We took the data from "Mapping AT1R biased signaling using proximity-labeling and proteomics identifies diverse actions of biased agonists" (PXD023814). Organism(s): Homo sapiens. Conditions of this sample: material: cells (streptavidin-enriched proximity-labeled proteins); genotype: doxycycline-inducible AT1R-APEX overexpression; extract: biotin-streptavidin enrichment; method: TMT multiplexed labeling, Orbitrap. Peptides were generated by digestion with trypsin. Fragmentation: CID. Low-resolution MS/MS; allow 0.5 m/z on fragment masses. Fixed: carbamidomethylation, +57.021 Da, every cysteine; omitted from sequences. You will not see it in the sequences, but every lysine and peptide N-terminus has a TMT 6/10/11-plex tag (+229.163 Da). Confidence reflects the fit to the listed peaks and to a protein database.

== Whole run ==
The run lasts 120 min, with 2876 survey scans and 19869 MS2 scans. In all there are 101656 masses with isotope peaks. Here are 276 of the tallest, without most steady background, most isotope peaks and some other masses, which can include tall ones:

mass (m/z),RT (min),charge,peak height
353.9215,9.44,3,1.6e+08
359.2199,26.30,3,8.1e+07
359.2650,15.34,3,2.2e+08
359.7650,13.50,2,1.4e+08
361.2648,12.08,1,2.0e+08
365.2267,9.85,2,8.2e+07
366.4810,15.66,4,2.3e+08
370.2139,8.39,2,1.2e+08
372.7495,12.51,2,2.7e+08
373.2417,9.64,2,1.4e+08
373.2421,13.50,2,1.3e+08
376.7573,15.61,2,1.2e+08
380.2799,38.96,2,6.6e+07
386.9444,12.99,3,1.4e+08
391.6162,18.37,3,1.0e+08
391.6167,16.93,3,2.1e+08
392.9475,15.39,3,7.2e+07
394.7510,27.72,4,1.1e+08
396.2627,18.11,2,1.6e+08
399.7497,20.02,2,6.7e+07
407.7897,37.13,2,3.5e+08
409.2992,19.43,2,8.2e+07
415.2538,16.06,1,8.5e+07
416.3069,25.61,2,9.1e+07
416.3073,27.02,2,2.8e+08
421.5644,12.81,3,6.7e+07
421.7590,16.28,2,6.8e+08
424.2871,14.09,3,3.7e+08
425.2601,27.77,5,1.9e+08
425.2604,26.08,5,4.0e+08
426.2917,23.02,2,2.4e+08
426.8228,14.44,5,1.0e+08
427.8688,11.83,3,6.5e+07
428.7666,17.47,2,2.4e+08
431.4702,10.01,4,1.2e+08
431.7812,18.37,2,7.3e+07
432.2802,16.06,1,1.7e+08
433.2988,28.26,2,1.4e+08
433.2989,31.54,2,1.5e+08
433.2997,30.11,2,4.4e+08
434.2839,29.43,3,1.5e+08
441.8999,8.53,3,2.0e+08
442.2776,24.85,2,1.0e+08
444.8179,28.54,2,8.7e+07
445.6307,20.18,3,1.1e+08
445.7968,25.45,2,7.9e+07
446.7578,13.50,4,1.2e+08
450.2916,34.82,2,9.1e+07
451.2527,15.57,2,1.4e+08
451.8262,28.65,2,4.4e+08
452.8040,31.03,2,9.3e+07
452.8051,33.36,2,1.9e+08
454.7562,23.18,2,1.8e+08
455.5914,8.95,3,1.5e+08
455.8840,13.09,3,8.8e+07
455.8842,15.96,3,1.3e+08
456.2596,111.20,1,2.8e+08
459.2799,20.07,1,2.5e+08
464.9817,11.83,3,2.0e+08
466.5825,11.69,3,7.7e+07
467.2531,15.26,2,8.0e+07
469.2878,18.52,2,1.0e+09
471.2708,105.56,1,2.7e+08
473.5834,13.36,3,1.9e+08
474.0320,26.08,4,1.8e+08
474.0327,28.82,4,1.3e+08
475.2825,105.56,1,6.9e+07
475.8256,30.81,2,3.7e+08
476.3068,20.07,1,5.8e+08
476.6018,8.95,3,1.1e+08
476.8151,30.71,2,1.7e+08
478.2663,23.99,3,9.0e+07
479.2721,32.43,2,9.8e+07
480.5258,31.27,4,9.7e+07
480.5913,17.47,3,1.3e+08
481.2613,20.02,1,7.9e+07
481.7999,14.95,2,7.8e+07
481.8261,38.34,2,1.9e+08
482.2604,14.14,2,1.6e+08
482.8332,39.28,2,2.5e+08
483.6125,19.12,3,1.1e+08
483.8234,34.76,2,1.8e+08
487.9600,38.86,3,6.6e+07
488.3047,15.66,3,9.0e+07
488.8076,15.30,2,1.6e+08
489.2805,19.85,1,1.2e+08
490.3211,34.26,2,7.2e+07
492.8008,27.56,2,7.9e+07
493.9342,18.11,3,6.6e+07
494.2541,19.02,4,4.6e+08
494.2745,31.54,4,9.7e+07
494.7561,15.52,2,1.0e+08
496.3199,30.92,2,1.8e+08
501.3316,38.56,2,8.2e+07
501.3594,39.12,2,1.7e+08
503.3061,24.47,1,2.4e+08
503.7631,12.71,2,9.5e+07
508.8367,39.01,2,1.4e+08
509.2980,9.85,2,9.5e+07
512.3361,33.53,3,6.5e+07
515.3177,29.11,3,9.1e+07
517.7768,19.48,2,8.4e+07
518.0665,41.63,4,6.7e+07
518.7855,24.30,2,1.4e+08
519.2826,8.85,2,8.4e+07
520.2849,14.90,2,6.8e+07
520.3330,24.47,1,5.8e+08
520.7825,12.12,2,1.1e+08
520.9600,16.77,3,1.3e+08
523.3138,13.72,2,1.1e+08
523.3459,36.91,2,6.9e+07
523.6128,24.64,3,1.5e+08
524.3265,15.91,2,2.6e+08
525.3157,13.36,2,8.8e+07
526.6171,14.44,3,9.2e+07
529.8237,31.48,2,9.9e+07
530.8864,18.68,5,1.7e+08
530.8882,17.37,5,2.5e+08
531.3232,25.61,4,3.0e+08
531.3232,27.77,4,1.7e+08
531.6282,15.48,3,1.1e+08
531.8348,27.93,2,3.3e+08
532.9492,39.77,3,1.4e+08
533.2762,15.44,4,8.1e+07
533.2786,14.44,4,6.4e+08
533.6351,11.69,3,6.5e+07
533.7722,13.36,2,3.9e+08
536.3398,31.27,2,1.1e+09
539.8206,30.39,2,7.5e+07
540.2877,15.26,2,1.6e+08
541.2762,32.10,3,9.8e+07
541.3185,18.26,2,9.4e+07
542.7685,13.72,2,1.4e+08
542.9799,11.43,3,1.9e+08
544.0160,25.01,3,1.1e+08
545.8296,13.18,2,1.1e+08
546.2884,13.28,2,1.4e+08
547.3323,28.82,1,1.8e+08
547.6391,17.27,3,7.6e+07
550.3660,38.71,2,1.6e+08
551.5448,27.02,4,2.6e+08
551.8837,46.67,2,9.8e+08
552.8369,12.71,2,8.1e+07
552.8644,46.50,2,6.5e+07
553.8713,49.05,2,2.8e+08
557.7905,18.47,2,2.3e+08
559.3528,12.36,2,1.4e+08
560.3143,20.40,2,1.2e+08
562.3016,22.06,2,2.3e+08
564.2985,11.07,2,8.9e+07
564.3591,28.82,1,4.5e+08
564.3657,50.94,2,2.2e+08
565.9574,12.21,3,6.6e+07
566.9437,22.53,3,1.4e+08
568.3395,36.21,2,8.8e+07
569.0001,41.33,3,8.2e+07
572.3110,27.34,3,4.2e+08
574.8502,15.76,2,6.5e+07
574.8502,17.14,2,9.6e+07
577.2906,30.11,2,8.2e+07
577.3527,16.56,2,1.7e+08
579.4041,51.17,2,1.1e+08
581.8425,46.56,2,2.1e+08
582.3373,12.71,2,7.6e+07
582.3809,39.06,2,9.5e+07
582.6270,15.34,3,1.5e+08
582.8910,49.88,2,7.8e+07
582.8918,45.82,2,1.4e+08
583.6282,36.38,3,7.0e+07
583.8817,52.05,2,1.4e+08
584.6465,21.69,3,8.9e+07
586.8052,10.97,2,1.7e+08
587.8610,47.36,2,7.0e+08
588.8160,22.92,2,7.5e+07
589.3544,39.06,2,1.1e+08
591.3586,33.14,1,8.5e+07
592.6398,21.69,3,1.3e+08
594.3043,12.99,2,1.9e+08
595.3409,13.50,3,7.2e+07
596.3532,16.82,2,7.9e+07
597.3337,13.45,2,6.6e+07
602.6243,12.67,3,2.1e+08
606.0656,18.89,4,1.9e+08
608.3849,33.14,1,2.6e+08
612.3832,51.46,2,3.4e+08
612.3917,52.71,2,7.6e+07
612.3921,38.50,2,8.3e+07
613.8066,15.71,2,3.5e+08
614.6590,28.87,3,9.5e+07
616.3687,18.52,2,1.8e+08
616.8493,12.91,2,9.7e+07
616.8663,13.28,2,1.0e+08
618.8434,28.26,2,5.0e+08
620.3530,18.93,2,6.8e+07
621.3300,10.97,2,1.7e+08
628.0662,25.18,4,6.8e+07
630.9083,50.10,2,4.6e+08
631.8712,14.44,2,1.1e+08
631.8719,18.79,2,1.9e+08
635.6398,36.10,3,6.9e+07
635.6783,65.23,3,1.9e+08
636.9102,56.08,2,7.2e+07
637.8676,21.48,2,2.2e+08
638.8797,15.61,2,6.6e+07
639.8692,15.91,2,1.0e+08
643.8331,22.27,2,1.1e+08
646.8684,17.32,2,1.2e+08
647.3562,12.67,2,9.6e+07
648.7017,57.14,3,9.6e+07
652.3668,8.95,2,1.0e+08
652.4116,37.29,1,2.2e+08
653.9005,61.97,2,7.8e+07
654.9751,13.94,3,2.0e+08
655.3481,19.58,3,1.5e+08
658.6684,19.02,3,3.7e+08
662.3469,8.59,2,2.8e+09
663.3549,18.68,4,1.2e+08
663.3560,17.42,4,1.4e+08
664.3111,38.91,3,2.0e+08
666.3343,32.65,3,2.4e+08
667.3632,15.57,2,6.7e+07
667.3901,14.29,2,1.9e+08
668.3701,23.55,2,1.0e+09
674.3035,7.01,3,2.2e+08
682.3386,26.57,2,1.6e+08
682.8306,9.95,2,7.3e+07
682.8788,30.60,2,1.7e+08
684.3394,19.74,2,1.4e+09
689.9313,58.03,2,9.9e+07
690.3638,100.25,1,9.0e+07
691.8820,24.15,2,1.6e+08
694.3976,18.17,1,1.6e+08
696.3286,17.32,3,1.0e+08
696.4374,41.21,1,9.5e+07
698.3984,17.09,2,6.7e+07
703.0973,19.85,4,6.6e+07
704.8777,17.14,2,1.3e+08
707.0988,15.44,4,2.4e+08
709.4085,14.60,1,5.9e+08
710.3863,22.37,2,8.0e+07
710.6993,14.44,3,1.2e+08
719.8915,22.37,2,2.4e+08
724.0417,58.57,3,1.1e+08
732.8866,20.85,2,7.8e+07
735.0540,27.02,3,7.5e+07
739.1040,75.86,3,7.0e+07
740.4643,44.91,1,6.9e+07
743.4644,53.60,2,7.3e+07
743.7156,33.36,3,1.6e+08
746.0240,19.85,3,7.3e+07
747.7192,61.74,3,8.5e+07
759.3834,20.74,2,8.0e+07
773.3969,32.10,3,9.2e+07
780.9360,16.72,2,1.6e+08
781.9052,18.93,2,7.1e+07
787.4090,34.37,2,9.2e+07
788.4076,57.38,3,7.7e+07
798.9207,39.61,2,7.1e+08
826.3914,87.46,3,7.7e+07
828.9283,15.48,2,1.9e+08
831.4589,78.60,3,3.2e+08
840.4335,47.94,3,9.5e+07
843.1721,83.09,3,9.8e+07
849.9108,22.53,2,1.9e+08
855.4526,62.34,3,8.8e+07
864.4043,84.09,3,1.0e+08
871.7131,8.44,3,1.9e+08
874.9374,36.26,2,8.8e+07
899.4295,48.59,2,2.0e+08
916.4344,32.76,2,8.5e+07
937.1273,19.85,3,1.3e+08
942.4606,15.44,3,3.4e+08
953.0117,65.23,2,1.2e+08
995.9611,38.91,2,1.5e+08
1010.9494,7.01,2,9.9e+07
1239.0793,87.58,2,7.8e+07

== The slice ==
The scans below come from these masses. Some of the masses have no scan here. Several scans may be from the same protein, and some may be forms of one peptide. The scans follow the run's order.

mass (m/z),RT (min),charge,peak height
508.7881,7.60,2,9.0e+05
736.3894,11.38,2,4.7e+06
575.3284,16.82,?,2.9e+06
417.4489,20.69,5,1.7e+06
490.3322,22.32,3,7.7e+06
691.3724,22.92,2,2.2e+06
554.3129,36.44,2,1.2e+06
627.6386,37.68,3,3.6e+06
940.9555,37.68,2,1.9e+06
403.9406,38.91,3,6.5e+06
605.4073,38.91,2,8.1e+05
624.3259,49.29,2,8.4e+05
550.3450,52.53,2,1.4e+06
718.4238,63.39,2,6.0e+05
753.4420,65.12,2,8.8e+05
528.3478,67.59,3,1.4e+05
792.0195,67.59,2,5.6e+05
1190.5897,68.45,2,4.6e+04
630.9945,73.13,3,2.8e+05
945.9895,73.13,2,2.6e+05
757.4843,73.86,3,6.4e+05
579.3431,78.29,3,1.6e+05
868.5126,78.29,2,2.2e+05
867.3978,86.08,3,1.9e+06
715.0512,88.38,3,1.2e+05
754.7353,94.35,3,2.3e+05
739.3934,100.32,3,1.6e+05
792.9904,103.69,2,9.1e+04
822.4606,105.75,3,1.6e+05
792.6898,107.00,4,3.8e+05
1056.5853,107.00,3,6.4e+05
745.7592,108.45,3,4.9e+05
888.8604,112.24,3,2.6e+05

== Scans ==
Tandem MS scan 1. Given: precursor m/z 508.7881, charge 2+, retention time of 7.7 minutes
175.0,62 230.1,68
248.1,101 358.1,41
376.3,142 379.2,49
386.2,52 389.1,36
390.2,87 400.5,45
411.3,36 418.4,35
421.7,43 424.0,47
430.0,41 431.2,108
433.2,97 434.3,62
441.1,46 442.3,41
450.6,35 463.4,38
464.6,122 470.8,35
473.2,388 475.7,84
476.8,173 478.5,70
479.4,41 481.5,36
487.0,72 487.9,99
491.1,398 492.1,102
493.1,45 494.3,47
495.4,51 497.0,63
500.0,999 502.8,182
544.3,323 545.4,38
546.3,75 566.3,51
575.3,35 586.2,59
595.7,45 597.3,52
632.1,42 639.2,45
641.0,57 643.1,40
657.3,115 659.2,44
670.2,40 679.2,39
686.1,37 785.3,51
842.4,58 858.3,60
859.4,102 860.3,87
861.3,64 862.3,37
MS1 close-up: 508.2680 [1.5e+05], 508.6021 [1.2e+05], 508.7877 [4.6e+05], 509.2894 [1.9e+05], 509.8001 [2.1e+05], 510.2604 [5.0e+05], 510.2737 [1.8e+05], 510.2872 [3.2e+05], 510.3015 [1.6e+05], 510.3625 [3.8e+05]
Best match: QDLAQGR (prob. 0.75)
From: FERM, ARHGEF and pleckstrin domain-containing protein 1 (FARP1, Q9Y4F1), if the peptide is right
Peak labels: y1 at 175.0, b1 at 358.1, y4 at 431.2, b2 at 473.2, precursor-H2O^2+ at 500.0, y5 at 544.3, y5 isotope at 545.4, b3 at 586.2, b4 at 657.3, b6 at 842.4

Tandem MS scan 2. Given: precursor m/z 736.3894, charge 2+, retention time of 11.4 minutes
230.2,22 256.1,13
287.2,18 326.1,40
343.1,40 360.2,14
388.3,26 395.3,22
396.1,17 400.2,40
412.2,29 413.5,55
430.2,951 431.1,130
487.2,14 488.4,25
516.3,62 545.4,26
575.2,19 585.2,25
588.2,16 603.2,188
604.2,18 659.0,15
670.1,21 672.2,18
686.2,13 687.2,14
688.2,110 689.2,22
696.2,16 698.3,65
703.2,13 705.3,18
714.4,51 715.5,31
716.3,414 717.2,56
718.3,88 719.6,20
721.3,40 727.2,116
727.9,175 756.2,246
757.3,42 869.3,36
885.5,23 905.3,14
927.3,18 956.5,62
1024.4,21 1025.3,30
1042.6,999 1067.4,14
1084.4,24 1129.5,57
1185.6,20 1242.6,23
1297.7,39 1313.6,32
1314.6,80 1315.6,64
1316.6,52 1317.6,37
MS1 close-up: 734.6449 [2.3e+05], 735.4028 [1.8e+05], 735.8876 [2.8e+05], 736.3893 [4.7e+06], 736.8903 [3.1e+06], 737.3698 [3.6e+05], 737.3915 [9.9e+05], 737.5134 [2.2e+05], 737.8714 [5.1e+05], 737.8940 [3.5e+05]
Best match: GTQSIPNDSPAR (prob. 0.99)
From: Coordinator of PRMT5 and differentiation stimulator (COPRS, Q9NQ92)
Peak labels: y3-NH3 at 326.1, y3 at 343.1, b2 at 388.3, y4-H2O at 412.2, y4 at 430.2, y4 isotope at 431.1, a3 at 488.4, b3 at 516.3, y5 at 545.4, b4-H2O at 585.2, b4 at 603.2, b4 isotope at 604.2, a5 at 688.2, b5-H2O at 698.3, b5 at 716.3, b5 isotope at 717.2, precursor-H2O^2+ at 727.2, y7 at 756.2, y7 isotope at 757.3, y8 at 869.3, y9 at 956.5, b8-H2O at 1024.4, b8-NH3 at 1025.3, b8 at 1042.6, y10 at 1084.4, b9 at 1129.5, b11 at 1297.7

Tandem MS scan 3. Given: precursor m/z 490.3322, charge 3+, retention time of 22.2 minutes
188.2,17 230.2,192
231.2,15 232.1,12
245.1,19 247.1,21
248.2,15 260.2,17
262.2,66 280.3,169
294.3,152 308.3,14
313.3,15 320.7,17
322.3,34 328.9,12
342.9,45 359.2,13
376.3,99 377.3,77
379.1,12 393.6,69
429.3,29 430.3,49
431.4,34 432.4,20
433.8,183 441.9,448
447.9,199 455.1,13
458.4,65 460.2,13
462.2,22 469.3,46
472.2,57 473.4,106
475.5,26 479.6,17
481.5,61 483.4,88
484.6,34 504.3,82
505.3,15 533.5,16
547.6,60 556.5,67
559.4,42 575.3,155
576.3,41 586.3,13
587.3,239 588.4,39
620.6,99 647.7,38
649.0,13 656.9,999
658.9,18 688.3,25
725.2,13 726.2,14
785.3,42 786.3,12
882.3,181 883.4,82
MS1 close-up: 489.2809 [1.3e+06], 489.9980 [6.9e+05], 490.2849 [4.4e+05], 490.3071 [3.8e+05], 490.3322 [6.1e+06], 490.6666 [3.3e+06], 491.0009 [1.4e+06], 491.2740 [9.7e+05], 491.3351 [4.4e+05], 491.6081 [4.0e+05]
Best match: KPPLAQK (prob. 0.99)
From: Huntingtin-interacting protein 1-related protein (HIP1R, O75146)
Peak labels: b1^2+ at 294.3, b2^2+ at 342.9, y1 at 376.3, y6^2+ at 441.9, b4^2+ at 447.9, b5^2+ at 483.4, y2 at 504.3, y2 isotope at 505.3, a1 at 559.4, y3 at 575.3, y3 isotope at 576.3, b1 at 587.3, b1 isotope at 588.4, y4 at 688.3, y5 at 785.3, y5 isotope at 786.3, y6 at 882.3, y6 isotope at 883.4

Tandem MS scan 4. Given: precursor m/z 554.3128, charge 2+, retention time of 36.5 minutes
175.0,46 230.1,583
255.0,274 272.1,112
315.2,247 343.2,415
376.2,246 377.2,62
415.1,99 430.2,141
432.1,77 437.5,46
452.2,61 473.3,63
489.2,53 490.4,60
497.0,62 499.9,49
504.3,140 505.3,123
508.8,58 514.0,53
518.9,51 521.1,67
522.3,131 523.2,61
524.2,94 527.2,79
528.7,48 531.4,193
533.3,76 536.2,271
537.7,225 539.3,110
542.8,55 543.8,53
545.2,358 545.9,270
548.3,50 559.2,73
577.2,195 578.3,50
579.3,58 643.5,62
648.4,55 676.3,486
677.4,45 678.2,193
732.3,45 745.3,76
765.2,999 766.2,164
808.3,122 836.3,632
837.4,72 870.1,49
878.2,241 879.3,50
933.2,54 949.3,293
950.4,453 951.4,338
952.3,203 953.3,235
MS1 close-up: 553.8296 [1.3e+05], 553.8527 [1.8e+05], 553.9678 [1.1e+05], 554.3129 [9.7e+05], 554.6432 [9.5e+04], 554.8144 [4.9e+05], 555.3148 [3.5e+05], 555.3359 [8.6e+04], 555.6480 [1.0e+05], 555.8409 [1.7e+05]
Best match: ISFVCPR (prob. 0.99)
From: Protocadherin Fat 3 (FAT3, Q8TDW7)
Peak labels: y1 at 175.0, y2-NH3 at 255.0, y2 at 272.1, a1 at 315.2, b1 at 343.2, y3-NH3 at 415.1, b2 at 430.2, y3 at 432.1, y4 at 531.4, precursor-H2O^2+ at 545.2, b3-H2O at 559.2, b3 at 577.2, b3 isotope at 578.3, a4 at 648.4, b4 at 676.3, b4 isotope at 677.4, y5 at 678.2, y6 at 765.2, y6 isotope at 766.2, a5 at 808.3, b5 at 836.3, b5 isotope at 837.4, b6 at 933.2

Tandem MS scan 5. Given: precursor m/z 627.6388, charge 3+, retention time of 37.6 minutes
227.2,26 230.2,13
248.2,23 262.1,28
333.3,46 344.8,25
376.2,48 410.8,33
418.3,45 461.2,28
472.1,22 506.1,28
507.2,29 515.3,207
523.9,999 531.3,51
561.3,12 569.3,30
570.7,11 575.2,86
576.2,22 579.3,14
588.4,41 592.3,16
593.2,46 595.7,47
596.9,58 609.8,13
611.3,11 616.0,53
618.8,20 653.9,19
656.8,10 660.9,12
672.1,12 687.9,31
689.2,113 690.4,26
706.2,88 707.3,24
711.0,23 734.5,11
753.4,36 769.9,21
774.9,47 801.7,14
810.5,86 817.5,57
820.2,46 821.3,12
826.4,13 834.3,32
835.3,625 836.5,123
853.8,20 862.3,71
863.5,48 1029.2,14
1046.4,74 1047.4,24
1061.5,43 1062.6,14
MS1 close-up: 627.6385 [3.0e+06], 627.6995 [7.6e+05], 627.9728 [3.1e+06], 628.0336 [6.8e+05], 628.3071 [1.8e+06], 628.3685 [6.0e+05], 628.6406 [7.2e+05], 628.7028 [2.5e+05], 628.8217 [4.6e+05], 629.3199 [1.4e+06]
Best match: FESLEPEMNNQASR (prob. 0.99)
From: Spectrin beta chain, non-erythrocytic 1 (SPTBN1, Q01082)
Peak labels: y2 at 262.1, y7^2+ at 410.8, y4 at 461.2, y9-NH3^2+ at 515.3, y9^2+ at 523.9, b7^2+ at 531.3, y5 at 575.2, y5 isotope at 576.2, b3 at 593.2, y6 at 689.2, y6 isotope at 690.4, b4 at 706.2, b4 isotope at 707.3, b11^2+ at 774.9, b12^2+ at 810.5, y7 at 820.2, y7 isotope at 821.3, b5 at 835.3, b5 isotope at 836.5, b13^2+ at 853.8, y9 at 1046.4, y9 isotope at 1047.4, b7 at 1061.5, b7 isotope at 1062.6

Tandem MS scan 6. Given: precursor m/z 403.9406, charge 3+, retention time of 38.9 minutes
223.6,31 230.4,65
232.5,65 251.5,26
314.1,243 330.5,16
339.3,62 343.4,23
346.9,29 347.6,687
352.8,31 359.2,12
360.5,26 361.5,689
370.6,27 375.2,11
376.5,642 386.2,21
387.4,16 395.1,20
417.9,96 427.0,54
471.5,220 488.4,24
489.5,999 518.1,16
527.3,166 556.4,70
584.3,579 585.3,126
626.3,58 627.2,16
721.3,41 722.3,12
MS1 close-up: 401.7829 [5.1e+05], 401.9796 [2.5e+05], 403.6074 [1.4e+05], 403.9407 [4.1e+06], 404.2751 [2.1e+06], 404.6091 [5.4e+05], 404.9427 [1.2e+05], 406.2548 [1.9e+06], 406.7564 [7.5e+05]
Best match: GALLHLK (prob. 0.98)
From: Leucine-rich repeat-containing protein 1 (LRRC1, Q9BTT6)
Peak labels: y3^2+ at 314.1, b5^2+ at 361.5, y4^2+ at 370.6, y1 at 376.5, b6^2+ at 417.9, y5^2+ at 427.0, b3 or y2-H2O at 471.5, y2 at 489.5, b4 at 584.3, b4 isotope at 585.3, y3 at 626.3, y3 isotope at 627.2, b5 at 721.3, b5 isotope at 722.3

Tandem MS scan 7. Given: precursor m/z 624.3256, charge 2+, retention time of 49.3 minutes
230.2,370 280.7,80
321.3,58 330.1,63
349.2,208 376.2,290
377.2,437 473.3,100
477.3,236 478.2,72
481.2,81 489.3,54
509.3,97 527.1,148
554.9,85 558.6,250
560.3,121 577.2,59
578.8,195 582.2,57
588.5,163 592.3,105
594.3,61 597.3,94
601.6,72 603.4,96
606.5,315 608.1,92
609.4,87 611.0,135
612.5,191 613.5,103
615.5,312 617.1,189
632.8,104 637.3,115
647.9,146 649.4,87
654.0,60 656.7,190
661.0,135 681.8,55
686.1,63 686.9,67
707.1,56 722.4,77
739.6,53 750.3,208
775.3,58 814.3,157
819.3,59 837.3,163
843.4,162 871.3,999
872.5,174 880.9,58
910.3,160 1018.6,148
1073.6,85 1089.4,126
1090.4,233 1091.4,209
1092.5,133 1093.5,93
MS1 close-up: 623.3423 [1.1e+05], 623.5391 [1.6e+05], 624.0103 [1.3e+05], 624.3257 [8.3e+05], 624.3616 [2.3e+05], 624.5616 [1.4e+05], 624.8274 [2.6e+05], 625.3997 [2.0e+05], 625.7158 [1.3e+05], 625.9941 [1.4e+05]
Best match: FPYLCYR (prob. 0.70)
From: Sodium- and chloride-dependent glycine transporter 1 (SLC6A9, P48067), if the peptide is right
Peak labels: a1 at 349.2, b1 at 377.2, y4-NH3 at 594.3, a3 at 609.4, y4 at 611.0, precursor-H2O^2+ at 615.5, b3 at 637.3, a4 at 722.4, b4 at 750.3, y6 at 871.3, b5 at 910.3, b6 at 1073.6

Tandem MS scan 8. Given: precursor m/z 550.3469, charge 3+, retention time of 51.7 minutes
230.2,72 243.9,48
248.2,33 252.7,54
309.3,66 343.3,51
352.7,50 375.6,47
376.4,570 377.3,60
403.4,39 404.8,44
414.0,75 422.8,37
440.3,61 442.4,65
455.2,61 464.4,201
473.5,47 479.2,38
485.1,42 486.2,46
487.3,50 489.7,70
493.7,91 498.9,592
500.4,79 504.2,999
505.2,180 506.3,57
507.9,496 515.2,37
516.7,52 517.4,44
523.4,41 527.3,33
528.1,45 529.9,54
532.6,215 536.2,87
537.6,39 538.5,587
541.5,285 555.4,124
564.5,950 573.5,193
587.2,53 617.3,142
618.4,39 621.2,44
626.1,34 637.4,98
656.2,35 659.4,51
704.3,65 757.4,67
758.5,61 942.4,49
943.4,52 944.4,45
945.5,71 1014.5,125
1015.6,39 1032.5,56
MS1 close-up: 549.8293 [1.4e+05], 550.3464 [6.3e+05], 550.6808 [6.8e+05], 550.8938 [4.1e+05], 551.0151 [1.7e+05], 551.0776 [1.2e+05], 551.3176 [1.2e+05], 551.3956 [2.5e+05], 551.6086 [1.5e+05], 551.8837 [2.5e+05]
Best match: LLVTTSTSLQK (prob. 0.99)
From: Huntingtin-interacting protein 1-related protein (HIP1R, O75146)
Peak labels: y1 at 376.4, y1 isotope at 377.3, b6^2+ at 422.8, b7-H2O^2+ at 464.4, y2 at 504.2, y2 isotope at 505.2, b8-H2O^2+ at 507.9, b8^2+ at 516.7, a3 at 527.3, b3 at 555.4, b9-H2O^2+ at 564.5, b9^2+ at 573.5, y3 at 617.3, y3 isotope at 618.4, b10^2+ at 637.4, y4 at 704.3, b5 at 757.4, b7 at 945.5, b8-H2O at 1014.5, b8-H2O isotope at 1015.6, b8 at 1032.5

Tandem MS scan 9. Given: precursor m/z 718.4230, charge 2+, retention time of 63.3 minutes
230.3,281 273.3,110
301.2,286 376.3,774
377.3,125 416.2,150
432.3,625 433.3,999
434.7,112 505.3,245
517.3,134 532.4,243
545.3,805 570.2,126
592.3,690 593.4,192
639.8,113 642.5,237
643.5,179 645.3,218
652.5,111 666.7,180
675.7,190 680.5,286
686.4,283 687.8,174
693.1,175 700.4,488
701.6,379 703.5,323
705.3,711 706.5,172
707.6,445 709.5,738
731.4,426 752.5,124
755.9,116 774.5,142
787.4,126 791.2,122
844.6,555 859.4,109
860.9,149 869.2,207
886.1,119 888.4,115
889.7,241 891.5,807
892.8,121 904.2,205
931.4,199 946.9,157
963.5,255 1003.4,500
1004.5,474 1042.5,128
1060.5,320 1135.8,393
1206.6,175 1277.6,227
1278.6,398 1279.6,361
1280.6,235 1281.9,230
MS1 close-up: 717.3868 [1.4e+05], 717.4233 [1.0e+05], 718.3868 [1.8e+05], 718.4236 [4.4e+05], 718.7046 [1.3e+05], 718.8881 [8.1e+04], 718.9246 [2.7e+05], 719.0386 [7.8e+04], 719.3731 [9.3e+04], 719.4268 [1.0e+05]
Best match: AMLWLSEK (prob. 0.99)
From: ATP-dependent 6-phosphofructokinase, liver type (PFKL, P17858)
Peak labels: a1 at 273.3, b1 at 301.2, y1 at 376.3, y1 isotope at 377.3, b2 at 432.3, y2 at 505.3, a3 at 517.3, b3 at 545.3, y3 at 592.3, y3 isotope at 593.4, y4 at 705.3, precursor-H2O^2+ at 709.5, b4 at 731.4, b5 at 844.6, y5 at 891.5, b6 at 931.4, b7-H2O at 1042.5, b7 at 1060.5, y7 at 1135.8

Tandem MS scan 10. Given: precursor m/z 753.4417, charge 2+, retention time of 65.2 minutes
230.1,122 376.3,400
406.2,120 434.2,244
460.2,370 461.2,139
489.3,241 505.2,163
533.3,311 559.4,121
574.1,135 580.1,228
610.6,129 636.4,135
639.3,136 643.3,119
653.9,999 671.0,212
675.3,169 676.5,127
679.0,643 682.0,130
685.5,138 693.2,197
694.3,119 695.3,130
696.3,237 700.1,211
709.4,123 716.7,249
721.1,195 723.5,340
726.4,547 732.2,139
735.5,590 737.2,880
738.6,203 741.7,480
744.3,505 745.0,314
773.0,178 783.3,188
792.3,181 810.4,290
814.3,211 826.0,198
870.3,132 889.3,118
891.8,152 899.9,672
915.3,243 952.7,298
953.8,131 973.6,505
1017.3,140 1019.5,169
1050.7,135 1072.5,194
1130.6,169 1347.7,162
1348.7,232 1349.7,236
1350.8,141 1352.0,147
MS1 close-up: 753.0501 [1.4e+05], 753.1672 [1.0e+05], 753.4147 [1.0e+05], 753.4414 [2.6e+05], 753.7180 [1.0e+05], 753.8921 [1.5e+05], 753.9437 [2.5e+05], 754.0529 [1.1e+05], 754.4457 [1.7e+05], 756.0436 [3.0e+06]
Best match: GFVYSSFLK (prob. 0.99)
From: Dynamin-binding protein (DNMBP, Q6XZF7)
Peak labels: y1 at 376.3, a2 at 406.2, b2 at 434.2, y2 at 489.3, a3 at 505.2, b3 at 533.3, y8^2+ at 610.6, y3 at 636.4, b4 at 696.3, y4 at 723.5, precursor-H2O^2+ at 744.3, b5 at 783.3, y5 at 810.4, b6 at 870.3, y6 at 973.6, y7 at 1072.5, b8 at 1130.6

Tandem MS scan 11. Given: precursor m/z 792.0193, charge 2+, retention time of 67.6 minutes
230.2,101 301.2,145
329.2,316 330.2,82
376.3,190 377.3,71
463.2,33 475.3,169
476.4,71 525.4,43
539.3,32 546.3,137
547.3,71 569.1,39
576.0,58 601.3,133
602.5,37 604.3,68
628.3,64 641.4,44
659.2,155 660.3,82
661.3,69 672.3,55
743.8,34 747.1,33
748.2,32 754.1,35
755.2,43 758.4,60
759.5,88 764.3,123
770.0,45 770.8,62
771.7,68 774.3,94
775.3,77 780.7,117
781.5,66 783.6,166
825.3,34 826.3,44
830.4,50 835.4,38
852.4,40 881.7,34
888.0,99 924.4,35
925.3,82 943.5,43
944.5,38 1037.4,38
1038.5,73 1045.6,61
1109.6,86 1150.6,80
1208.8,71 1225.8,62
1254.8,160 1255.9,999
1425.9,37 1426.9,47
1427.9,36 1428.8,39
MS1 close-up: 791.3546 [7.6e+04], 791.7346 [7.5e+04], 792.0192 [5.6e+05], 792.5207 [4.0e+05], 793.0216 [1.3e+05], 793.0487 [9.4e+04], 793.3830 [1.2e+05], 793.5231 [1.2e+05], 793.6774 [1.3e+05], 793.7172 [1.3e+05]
Best match: VPLTNAVLAVK (prob. 0.99)
From: Dynamin-binding protein (DNMBP, Q6XZF7)
Peak labels: a1 at 301.2, b1 at 329.2, y1 at 376.3, y2 at 475.3, y2 isotope at 476.4, b3 at 539.3, y3 at 546.3, y4-H2O at 641.4, y7 at 943.5, y10 at 1254.8

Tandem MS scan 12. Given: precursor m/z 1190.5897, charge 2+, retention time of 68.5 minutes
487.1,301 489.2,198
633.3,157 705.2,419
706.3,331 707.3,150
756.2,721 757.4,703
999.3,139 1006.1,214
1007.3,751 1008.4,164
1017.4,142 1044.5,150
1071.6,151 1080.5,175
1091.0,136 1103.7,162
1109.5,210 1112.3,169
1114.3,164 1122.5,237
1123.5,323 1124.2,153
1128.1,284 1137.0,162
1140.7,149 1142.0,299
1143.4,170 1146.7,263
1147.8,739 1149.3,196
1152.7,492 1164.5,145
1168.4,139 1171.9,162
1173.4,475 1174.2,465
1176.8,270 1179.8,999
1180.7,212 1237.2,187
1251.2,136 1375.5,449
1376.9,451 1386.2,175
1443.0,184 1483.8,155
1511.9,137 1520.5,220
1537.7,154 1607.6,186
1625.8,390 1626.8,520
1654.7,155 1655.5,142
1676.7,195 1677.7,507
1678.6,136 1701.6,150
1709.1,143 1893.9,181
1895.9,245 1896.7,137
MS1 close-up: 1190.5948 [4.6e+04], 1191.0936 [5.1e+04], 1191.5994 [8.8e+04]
Best match: EQPGDLFNEDWDSELK (prob. 0.90)
From: Coordinator of PRMT5 and differentiation stimulator (COPRS, Q9NQ92)
Peak labels: b2 at 487.1, y2 at 489.2, y4 at 705.2, b5 at 756.2, b7-NH3 at 999.3, b8-H2O at 1112.3, y11-NH3 at 1607.6, y14 at 1893.9

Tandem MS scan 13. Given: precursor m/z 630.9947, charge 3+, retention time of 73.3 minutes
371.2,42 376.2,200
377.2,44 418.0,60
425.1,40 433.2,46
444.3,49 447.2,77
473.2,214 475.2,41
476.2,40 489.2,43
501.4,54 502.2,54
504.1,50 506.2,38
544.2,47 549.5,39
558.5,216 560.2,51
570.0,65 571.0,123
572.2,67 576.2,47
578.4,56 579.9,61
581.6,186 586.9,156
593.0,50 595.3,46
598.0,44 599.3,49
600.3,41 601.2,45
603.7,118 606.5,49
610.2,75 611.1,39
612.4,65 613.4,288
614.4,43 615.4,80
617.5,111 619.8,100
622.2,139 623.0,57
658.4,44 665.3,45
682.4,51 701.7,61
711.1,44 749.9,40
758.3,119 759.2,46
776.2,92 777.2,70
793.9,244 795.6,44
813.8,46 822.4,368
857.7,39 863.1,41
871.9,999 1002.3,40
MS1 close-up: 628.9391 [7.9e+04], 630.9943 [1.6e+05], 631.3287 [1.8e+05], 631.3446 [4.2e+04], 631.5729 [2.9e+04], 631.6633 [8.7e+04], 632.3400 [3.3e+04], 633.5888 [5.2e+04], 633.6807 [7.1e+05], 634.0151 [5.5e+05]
Best match: VIESTQDLGNDLAGVM (prob. 0.90)
From: Spectrin beta chain, non-erythrocytic 1 (SPTBN1, Q01082)
Peak labels: b8^2+ at 558.5, b9^2+ at 586.9, b4 at 658.4, b12^2+ or y8-H2O at 758.3, y8 at 776.2, b13^2+ at 793.9, b14^2+ at 822.4, b15^2+ at 871.9

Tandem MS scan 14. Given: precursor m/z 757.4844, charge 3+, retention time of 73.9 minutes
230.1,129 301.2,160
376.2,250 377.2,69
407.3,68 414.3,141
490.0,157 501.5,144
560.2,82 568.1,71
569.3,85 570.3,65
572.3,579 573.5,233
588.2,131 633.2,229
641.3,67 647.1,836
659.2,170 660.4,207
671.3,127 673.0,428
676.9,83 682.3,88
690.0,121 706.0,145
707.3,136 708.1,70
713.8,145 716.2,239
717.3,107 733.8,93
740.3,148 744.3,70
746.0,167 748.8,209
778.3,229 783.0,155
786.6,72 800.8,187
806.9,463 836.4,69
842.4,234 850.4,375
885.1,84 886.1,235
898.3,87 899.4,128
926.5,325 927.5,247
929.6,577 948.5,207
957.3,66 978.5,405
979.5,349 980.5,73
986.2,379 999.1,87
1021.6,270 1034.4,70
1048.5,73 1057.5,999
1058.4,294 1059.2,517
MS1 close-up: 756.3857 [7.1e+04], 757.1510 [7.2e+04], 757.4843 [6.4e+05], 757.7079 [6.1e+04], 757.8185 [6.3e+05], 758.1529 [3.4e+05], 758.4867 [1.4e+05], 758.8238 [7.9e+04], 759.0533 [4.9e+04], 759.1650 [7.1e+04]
Best match: ALSSAGPIPIRPPIVPVK (prob. 0.99)
From: Protein MTSS 2 (MTSS2, Q765P7)
Peak labels: b1 at 301.2, y1 at 376.2, y1 isotope at 377.2, b7^2+ at 407.3, b2 at 414.3, y8^2+ at 568.1, b10^2+ at 569.3, y3 at 572.3, y3 isotope at 573.5, b4 at 588.2, b5-H2O at 641.3, b11^2+ at 647.1, b5 at 659.2, y4 at 671.3, y10^2+ at 673.0, b6 at 716.2, b6 isotope at 717.3, y12^2+ at 778.3, y13^2+ at 806.9, y14^2+ at 842.4, b15^2+ at 850.4, y15^2+ at 886.1, b8 at 926.5, b8 isotope at 927.5, y16^2+ at 929.6, b17^2+ at 948.5, y7 at 978.5

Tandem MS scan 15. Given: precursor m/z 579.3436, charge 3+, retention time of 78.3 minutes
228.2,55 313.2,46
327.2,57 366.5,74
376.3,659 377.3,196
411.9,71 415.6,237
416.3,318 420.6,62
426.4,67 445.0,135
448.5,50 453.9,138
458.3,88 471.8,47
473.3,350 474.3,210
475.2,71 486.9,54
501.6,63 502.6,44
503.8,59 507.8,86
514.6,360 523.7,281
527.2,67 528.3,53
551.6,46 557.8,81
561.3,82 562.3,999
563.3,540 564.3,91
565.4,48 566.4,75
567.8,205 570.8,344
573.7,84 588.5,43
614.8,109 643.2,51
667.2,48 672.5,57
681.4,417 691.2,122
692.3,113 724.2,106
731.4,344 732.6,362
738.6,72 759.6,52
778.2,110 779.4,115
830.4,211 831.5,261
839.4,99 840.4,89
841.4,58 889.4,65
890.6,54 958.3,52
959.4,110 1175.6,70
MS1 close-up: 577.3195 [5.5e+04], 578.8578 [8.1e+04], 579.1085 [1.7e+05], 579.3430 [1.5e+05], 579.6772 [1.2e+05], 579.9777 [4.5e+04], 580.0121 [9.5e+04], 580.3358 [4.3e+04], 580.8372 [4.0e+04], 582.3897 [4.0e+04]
Best match: FALGLVQSEWK (prob. 0.99)
From: Protocadherin Fat 3 (FAT3, Q8TDW7)
Peak labels: y1 at 376.3, b6^2+ at 415.6, y5^2+ at 453.9, b8^2+ at 523.7, b3 at 561.3, y2 at 562.3, y8^2+ at 588.5, b10^2+ at 681.4, y3 at 691.2, b5 at 731.4, y4 at 778.2, b6 at 830.4, y5-NH3 at 889.4, b7 at 958.3, y8 at 1175.6

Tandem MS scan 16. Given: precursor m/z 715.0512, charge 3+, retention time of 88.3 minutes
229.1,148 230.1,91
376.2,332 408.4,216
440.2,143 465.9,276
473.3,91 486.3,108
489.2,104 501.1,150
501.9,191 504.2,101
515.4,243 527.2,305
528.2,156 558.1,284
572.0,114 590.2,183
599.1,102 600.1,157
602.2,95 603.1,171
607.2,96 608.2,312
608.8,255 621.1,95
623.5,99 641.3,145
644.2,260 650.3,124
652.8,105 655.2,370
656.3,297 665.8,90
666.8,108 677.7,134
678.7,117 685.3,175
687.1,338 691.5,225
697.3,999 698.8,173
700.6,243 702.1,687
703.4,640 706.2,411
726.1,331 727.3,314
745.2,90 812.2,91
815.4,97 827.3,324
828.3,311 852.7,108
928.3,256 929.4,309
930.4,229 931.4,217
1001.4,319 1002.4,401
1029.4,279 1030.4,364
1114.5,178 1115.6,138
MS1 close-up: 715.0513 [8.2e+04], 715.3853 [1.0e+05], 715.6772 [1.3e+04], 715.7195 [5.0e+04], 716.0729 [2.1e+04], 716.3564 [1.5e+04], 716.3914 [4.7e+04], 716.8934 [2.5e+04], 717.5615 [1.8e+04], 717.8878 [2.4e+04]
Best match: IMEVIDAITTTAQSHQR (prob. 0.99)
From: ATP-dependent 6-phosphofructokinase, liver type (PFKL, P17858)
Peak labels: y3 at 440.2, y9^2+ at 515.4, y4 at 527.2, b3 at 603.1, y11^2+ at 607.2, b9^2+ at 608.2, y5 at 655.2, b4 at 702.1, y6 at 726.1, b12^2+ at 745.2, b5 at 815.4, y7 at 827.3, y8 at 928.3, b7 at 1001.4, y9 at 1029.4, b8 at 1114.5, b8 isotope at 1115.6

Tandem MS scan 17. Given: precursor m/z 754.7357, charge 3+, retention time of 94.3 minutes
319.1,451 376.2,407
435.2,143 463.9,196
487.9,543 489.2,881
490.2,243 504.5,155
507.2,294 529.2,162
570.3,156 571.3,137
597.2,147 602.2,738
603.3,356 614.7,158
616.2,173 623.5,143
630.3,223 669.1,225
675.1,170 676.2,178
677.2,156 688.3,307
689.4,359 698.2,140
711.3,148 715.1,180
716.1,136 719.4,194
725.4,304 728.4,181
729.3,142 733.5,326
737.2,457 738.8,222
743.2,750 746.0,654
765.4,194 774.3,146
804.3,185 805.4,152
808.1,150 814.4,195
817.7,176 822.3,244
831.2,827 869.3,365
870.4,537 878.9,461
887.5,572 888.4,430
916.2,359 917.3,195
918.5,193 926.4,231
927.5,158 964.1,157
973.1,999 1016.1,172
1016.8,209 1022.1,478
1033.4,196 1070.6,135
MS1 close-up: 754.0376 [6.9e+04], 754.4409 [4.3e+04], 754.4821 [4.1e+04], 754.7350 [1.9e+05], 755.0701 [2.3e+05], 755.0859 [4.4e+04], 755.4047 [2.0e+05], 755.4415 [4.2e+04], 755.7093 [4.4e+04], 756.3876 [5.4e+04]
Best match: LWFQLDCGSGPGILGISGR (prob. 0.99)
From: Protocadherin Fat 3 (FAT3, Q8TDW7)
Peak labels: y3 at 319.1, y9^2+ at 435.2, y10^2+ at 463.9, y5 at 489.2, y5 isotope at 490.2, y11^2+ at 507.2, b2 at 529.2, y6 at 602.2, y6 isotope at 603.3, b3 at 676.2, b10-H2O^2+ at 688.3, b11^2+ at 746.0, b12-H2O^2+ at 765.4, b12^2+ at 774.3, b4 at 804.3, b13^2+ at 831.2, y9 at 869.3, b14^2+ at 887.5, b15^2+ at 916.2, y10 at 926.4, y10 isotope at 927.5, b17^2+ at 1016.1, y12 at 1070.6

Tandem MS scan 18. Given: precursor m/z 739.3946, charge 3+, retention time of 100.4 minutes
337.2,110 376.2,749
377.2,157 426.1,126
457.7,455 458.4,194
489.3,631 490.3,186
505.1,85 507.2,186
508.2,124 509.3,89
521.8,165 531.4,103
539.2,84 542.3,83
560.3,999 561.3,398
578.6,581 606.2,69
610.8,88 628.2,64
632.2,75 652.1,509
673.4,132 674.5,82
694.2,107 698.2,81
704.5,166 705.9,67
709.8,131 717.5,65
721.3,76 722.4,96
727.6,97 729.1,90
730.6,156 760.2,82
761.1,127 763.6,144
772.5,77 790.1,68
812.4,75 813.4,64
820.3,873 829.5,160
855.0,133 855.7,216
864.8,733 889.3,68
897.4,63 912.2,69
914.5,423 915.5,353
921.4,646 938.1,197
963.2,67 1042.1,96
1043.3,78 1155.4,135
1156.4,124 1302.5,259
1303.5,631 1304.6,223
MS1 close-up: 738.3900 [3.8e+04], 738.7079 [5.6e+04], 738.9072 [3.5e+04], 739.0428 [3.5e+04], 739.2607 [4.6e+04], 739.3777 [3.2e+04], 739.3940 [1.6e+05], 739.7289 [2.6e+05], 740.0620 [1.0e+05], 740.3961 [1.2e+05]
Best match: CQFMDMLFPGSIALK (prob. 0.99)
From: Microtubule-associated protein RP/EB family member 1 (MAPRE1, Q15691)
Peak labels: y4^2+ at 337.2, y1 at 376.2, y1 isotope at 377.2, y7^2+ at 457.7, y2 at 489.3, y2 isotope at 490.3, y8^2+ at 531.4, y3-H2O at 542.3, y3 at 560.3, y3 isotope at 561.3, b7^2+ at 578.6, b8^2+ at 652.1, y4 at 673.4, b10^2+ at 729.1, b11^2+ at 772.5, b13^2+ at 864.8, y7-NH3 at 897.4, y7 at 914.5, b14^2+ at 921.4, b7 at 1155.4, b7 isotope at 1156.4, b8 at 1302.5

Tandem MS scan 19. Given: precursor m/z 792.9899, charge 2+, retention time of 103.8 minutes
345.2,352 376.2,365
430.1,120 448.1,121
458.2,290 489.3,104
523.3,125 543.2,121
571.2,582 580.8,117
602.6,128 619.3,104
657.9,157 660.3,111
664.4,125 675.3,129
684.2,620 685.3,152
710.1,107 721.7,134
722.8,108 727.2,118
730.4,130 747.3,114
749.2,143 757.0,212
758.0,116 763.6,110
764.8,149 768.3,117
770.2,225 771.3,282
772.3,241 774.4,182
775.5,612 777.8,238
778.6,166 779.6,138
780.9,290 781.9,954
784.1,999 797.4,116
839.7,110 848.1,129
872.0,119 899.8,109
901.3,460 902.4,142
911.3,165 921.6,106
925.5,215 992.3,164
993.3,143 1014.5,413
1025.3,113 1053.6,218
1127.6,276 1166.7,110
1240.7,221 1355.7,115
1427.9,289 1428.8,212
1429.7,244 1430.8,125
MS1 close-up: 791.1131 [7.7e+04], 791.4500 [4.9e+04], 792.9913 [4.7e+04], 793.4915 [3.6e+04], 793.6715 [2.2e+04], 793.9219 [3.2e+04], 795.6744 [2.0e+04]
Best match: DLLILQQLLMR (prob. 0.99)
From: Nuclear pore complex protein Nup160 (NUP160, Q12769)
Peak labels: b1 at 345.2, b2 at 458.2, a3 at 543.2, b3 at 571.2, y5 at 660.3, b4 at 684.2, b4 isotope at 685.3, precursor-H2O^2+ at 784.1, b5 at 797.4, y7 at 901.3, y7 isotope at 902.4, b6 at 925.5, y8 at 1014.5, b7 at 1053.6, y9 at 1127.6, b8 at 1166.7, y10 at 1240.7

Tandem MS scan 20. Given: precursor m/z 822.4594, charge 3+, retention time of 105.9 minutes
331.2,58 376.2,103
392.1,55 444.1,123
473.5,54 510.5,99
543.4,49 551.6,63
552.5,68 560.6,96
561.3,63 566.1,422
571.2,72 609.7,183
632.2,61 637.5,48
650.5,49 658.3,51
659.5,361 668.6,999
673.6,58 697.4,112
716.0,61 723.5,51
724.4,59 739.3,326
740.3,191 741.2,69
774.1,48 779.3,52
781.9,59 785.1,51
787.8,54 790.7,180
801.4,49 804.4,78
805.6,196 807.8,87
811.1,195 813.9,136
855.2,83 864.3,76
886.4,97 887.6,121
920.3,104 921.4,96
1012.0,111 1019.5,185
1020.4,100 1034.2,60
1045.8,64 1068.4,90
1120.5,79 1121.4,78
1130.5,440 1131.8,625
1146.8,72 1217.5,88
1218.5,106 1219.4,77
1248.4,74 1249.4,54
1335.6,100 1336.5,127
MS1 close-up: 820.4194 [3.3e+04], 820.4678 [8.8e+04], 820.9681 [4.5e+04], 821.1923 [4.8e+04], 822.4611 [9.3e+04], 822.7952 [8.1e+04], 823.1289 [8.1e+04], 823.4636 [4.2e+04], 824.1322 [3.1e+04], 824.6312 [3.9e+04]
Best match: EVLSFDVTQSPFFPVVLGVR (prob. 0.99)
From: Retrotransposon-derived protein PEG10 (PEG10, Q86TG7)
Peak labels: y4 at 444.1, y10^2+ at 566.1, b3 at 571.2, y11^2+ at 609.7, b4 at 658.3, b10-H2O^2+ at 659.5, b10^2+ at 668.6, y7 at 739.3, y7 isotope at 740.3, b12^2+ at 790.7, y8 at 886.4, b6 at 920.3, b16^2+ at 1012.0, b7 at 1019.5, b7 isotope at 1020.4, b17^2+ at 1068.4, b8 at 1120.5, y10 at 1130.5, y11 at 1217.5, b9 at 1248.4, b9 isotope at 1249.4, b10 at 1335.6

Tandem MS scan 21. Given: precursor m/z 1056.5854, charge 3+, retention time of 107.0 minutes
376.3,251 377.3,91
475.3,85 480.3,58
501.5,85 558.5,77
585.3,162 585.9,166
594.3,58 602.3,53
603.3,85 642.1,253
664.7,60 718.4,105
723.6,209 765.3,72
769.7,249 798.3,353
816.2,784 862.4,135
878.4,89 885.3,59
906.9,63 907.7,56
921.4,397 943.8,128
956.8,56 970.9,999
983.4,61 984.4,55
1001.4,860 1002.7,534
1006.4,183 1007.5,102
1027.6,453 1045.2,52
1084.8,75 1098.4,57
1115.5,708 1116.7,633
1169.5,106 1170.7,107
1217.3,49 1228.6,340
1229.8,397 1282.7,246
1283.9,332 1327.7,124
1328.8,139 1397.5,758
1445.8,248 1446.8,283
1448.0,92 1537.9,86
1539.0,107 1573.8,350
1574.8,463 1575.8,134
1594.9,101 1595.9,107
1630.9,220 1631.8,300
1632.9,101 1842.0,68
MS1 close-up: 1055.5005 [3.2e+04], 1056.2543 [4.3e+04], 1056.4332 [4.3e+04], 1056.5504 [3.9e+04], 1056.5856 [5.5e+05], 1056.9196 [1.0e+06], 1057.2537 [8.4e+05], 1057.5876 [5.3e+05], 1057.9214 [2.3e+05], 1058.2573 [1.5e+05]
Best match: FPQYLQYLYQGPIVLNPWDQVK (prob. 0.99)
From: Alpha-S2-casein (CSN1S2, P02663, Bos taurus), a common contaminant
Peak labels: y1 at 376.3, y1 isotope at 377.3, y2 at 475.3, y6^2+ at 501.5, y7^2+ at 558.5, b3 at 602.3, y3 at 603.3, b8^2+ at 642.1, y9^2+ at 664.7, y4 at 718.4, b4 at 765.3, y11^2+ at 769.7, y12^2+ at 798.3, b11^2+ at 816.2, y13^2+ at 862.4, b5 at 878.4, b13^2+ at 921.4, y14^2+ at 943.8, b14^2+ at 970.9, y6-H2O at 983.4, y6 at 1001.4, b6 at 1006.4, b6 isotope at 1007.5, b15^2+ at 1027.6, y7 at 1115.5, b7 at 1169.5, y8 at 1228.6, b8 at 1282.7, y19^2+ at 1283.9, y9 at 1327.7, b9 at 1445.8, y11 at 1537.9, b10 at 1573.8, y12 at 1594.9, y12 isotope at 1595.9, b11 at 1630.9

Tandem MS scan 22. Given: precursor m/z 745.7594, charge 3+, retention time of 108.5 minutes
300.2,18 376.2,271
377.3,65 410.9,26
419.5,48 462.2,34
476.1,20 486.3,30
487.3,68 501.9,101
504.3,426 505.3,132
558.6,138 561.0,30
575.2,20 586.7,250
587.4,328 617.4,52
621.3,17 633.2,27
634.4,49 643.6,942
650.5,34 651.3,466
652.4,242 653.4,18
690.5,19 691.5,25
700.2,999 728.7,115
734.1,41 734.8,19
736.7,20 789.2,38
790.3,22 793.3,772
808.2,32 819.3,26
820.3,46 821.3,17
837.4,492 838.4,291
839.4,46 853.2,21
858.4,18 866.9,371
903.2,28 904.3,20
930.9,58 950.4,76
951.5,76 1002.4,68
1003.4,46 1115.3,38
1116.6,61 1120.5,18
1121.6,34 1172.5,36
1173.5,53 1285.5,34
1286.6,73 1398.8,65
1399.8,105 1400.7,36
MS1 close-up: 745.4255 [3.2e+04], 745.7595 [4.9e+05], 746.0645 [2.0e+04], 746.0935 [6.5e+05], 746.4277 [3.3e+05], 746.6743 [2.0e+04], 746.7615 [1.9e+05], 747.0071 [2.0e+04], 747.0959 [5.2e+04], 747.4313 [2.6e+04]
Best match: EEMGIGGVLGLLWFQK (prob. 0.99)
From: ATP-citrate synthase (ACLY, P53396)
Peak labels: y1 at 376.2, y1 isotope at 377.3, y2-H2O at 486.3, y2-NH3 at 487.3, b8^2+ at 501.9, y2 at 504.3, y2 isotope at 505.3, b9^2+ at 558.6, b10^2+ at 586.7, y8^2+ at 617.4, y3-H2O at 633.2, b11^2+ at 643.6, y3 at 651.3, y3 isotope at 652.4, b12^2+ at 700.2, b5 at 789.2, b5 isotope at 790.3, b13^2+ at 793.3, y4-H2O at 819.3, y4-NH3 at 820.3, y4-NH3 isotope at 821.3, y4 at 837.4, y4 isotope at 838.4, b14^2+ at 866.9, b7 at 903.2, b7 isotope at 904.3, y5 at 950.4, b8 at 1002.4, b8 isotope at 1003.4, b10 at 1172.5, b11 at 1285.5, b12 at 1398.8

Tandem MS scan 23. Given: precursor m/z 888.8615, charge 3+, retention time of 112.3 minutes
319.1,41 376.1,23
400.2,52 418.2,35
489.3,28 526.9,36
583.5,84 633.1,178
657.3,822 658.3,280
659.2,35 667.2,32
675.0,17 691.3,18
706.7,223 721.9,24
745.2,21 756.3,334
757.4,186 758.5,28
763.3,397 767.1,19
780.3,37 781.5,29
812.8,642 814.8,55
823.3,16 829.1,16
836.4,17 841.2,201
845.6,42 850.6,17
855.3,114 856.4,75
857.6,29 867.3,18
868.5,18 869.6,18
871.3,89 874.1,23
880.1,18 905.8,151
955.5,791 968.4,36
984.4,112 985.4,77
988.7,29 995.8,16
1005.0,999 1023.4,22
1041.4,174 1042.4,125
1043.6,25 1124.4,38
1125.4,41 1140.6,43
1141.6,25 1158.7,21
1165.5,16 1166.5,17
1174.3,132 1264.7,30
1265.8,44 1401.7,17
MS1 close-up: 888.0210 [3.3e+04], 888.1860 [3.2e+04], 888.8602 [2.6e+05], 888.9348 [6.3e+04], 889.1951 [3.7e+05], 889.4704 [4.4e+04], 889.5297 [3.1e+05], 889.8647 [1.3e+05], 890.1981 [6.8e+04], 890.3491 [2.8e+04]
Best match: AVPAVLGSAGLVFLVGEVVPAAVSGR (prob. 0.99)
From: Metal transporter CNNM3 (CNNM3, Q8NE01)
Peak labels: y3 at 319.1, b2 at 400.2, y4 at 418.2, b11^2+ at 583.5, b12^2+ at 633.1, y7 at 657.3, y7 isotope at 658.3, b5 at 667.2, b13^2+ at 706.7, y8 at 756.3, y8 isotope at 757.4, b14^2+ at 763.3, b6 at 780.3, b15^2+ at 812.8, b16^2+ at 841.2, y9 at 855.3, y9 isotope at 856.4, y18^2+ at 871.3, b18^2+ at 955.5, y10 at 984.4, y10 isotope at 985.4, b19^2+ at 1005.0, y11-H2O at 1023.4, y11 at 1041.4, y11 isotope at 1042.4, y12 at 1140.6, y12 isotope at 1141.6, b12 at 1264.7

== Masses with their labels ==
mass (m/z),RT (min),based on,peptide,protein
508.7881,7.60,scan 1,QDLAQGR (uncertain),"FARP1, if the peptide is right"
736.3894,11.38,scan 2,GTQSIPNDSPAR,COPRS
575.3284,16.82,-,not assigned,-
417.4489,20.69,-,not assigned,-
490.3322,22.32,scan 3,KPPLAQK,HIP1R
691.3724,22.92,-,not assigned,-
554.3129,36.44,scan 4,ISFVCPR,FAT3
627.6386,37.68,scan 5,FESLEPEMNNQASR,SPTBN1
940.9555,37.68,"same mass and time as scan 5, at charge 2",FESLEPEMNNQASR,SPTBN1
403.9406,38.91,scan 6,GALLHLK,LRRC1
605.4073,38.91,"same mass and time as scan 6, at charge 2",GALLHLK,LRRC1
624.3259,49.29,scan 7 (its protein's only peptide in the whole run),FPYLCYR (uncertain),"SLC6A9, if the peptide is right (rests on one peptide)"
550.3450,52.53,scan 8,LLVTTSTSLQK,HIP1R
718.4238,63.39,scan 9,AMLWLSEK,PFKL
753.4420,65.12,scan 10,GFVYSSFLK,DNMBP
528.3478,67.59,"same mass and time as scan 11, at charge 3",VPLTNAVLAVK,DNMBP
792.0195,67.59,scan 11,VPLTNAVLAVK,DNMBP
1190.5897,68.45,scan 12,EQPGDLFNEDWDSELK,COPRS
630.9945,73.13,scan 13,VIESTQDLGNDLAGVM,SPTBN1
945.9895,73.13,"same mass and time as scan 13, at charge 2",VIESTQDLGNDLAGVM,SPTBN1
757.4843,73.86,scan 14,ALSSAGPIPIRPPIVPVK,MTSS2
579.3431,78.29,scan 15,FALGLVQSEWK,FAT3
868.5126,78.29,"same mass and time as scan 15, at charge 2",FALGLVQSEWK,FAT3
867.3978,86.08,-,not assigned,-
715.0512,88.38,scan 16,IMEVIDAITTTAQSHQR,PFKL
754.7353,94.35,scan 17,LWFQLDCGSGPGILGISGR,FAT3
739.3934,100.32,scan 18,CQFMDMLFPGSIALK,MAPRE1
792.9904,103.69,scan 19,DLLILQQLLMR,NUP160
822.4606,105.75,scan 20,EVLSFDVTQSPFFPVVLGVR,PEG10
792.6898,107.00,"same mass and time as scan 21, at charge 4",FPQYLQYLYQGPIVLNPWDQVK,"CSN1S2 of Bos taurus, a contaminant"
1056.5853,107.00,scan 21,FPQYLQYLYQGPIVLNPWDQVK,"CSN1S2 of Bos taurus, a contaminant"
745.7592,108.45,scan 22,EEMGIGGVLGLLWFQK,ACLY
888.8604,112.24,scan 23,AVPAVLGSAGLVFLVGEVVPAAVSGR,CNNM3

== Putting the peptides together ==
- Scans 2 and 12: 2 peptides of Coordinator of PRMT5 and differentiation stimulator (COPRS, Q9NQ92). These scans cover residues 58-69 and 106-121 of its 184 residues.
- Scans 3 and 8: 2 peptides of Huntingtin-interacting protein 1-related protein (HIP1R, O75146). These scans cover residues 836-846 and 1037-1043 of its 1068 residues.
- Scans 4, 15 and 17: 3 peptides of Protocadherin Fat 3 (FAT3, Q8TDW7). These scans cover residues 2973-2983, 3772-3778 and 3892-3910 of its 4557 residues.
- Scans 5 and 13: 2 peptides of Spectrin beta chain, non-erythrocytic 1 (SPTBN1, Q01082). These scans cover residues 891-904 and 977-992 of its 2364 residues.
- Scans 9 and 16: 2 peptides of ATP-dependent 6-phosphofructokinase, liver type (PFKL, P17858). These scans cover residues 185-201 and 682-689 of its 780 residues.
- Scans 10 and 11: 2 peptides of Dynamin-binding protein (DNMBP, Q6XZF7). These scans cover residues 948-958 and 1336-1344 of its 1577 residues.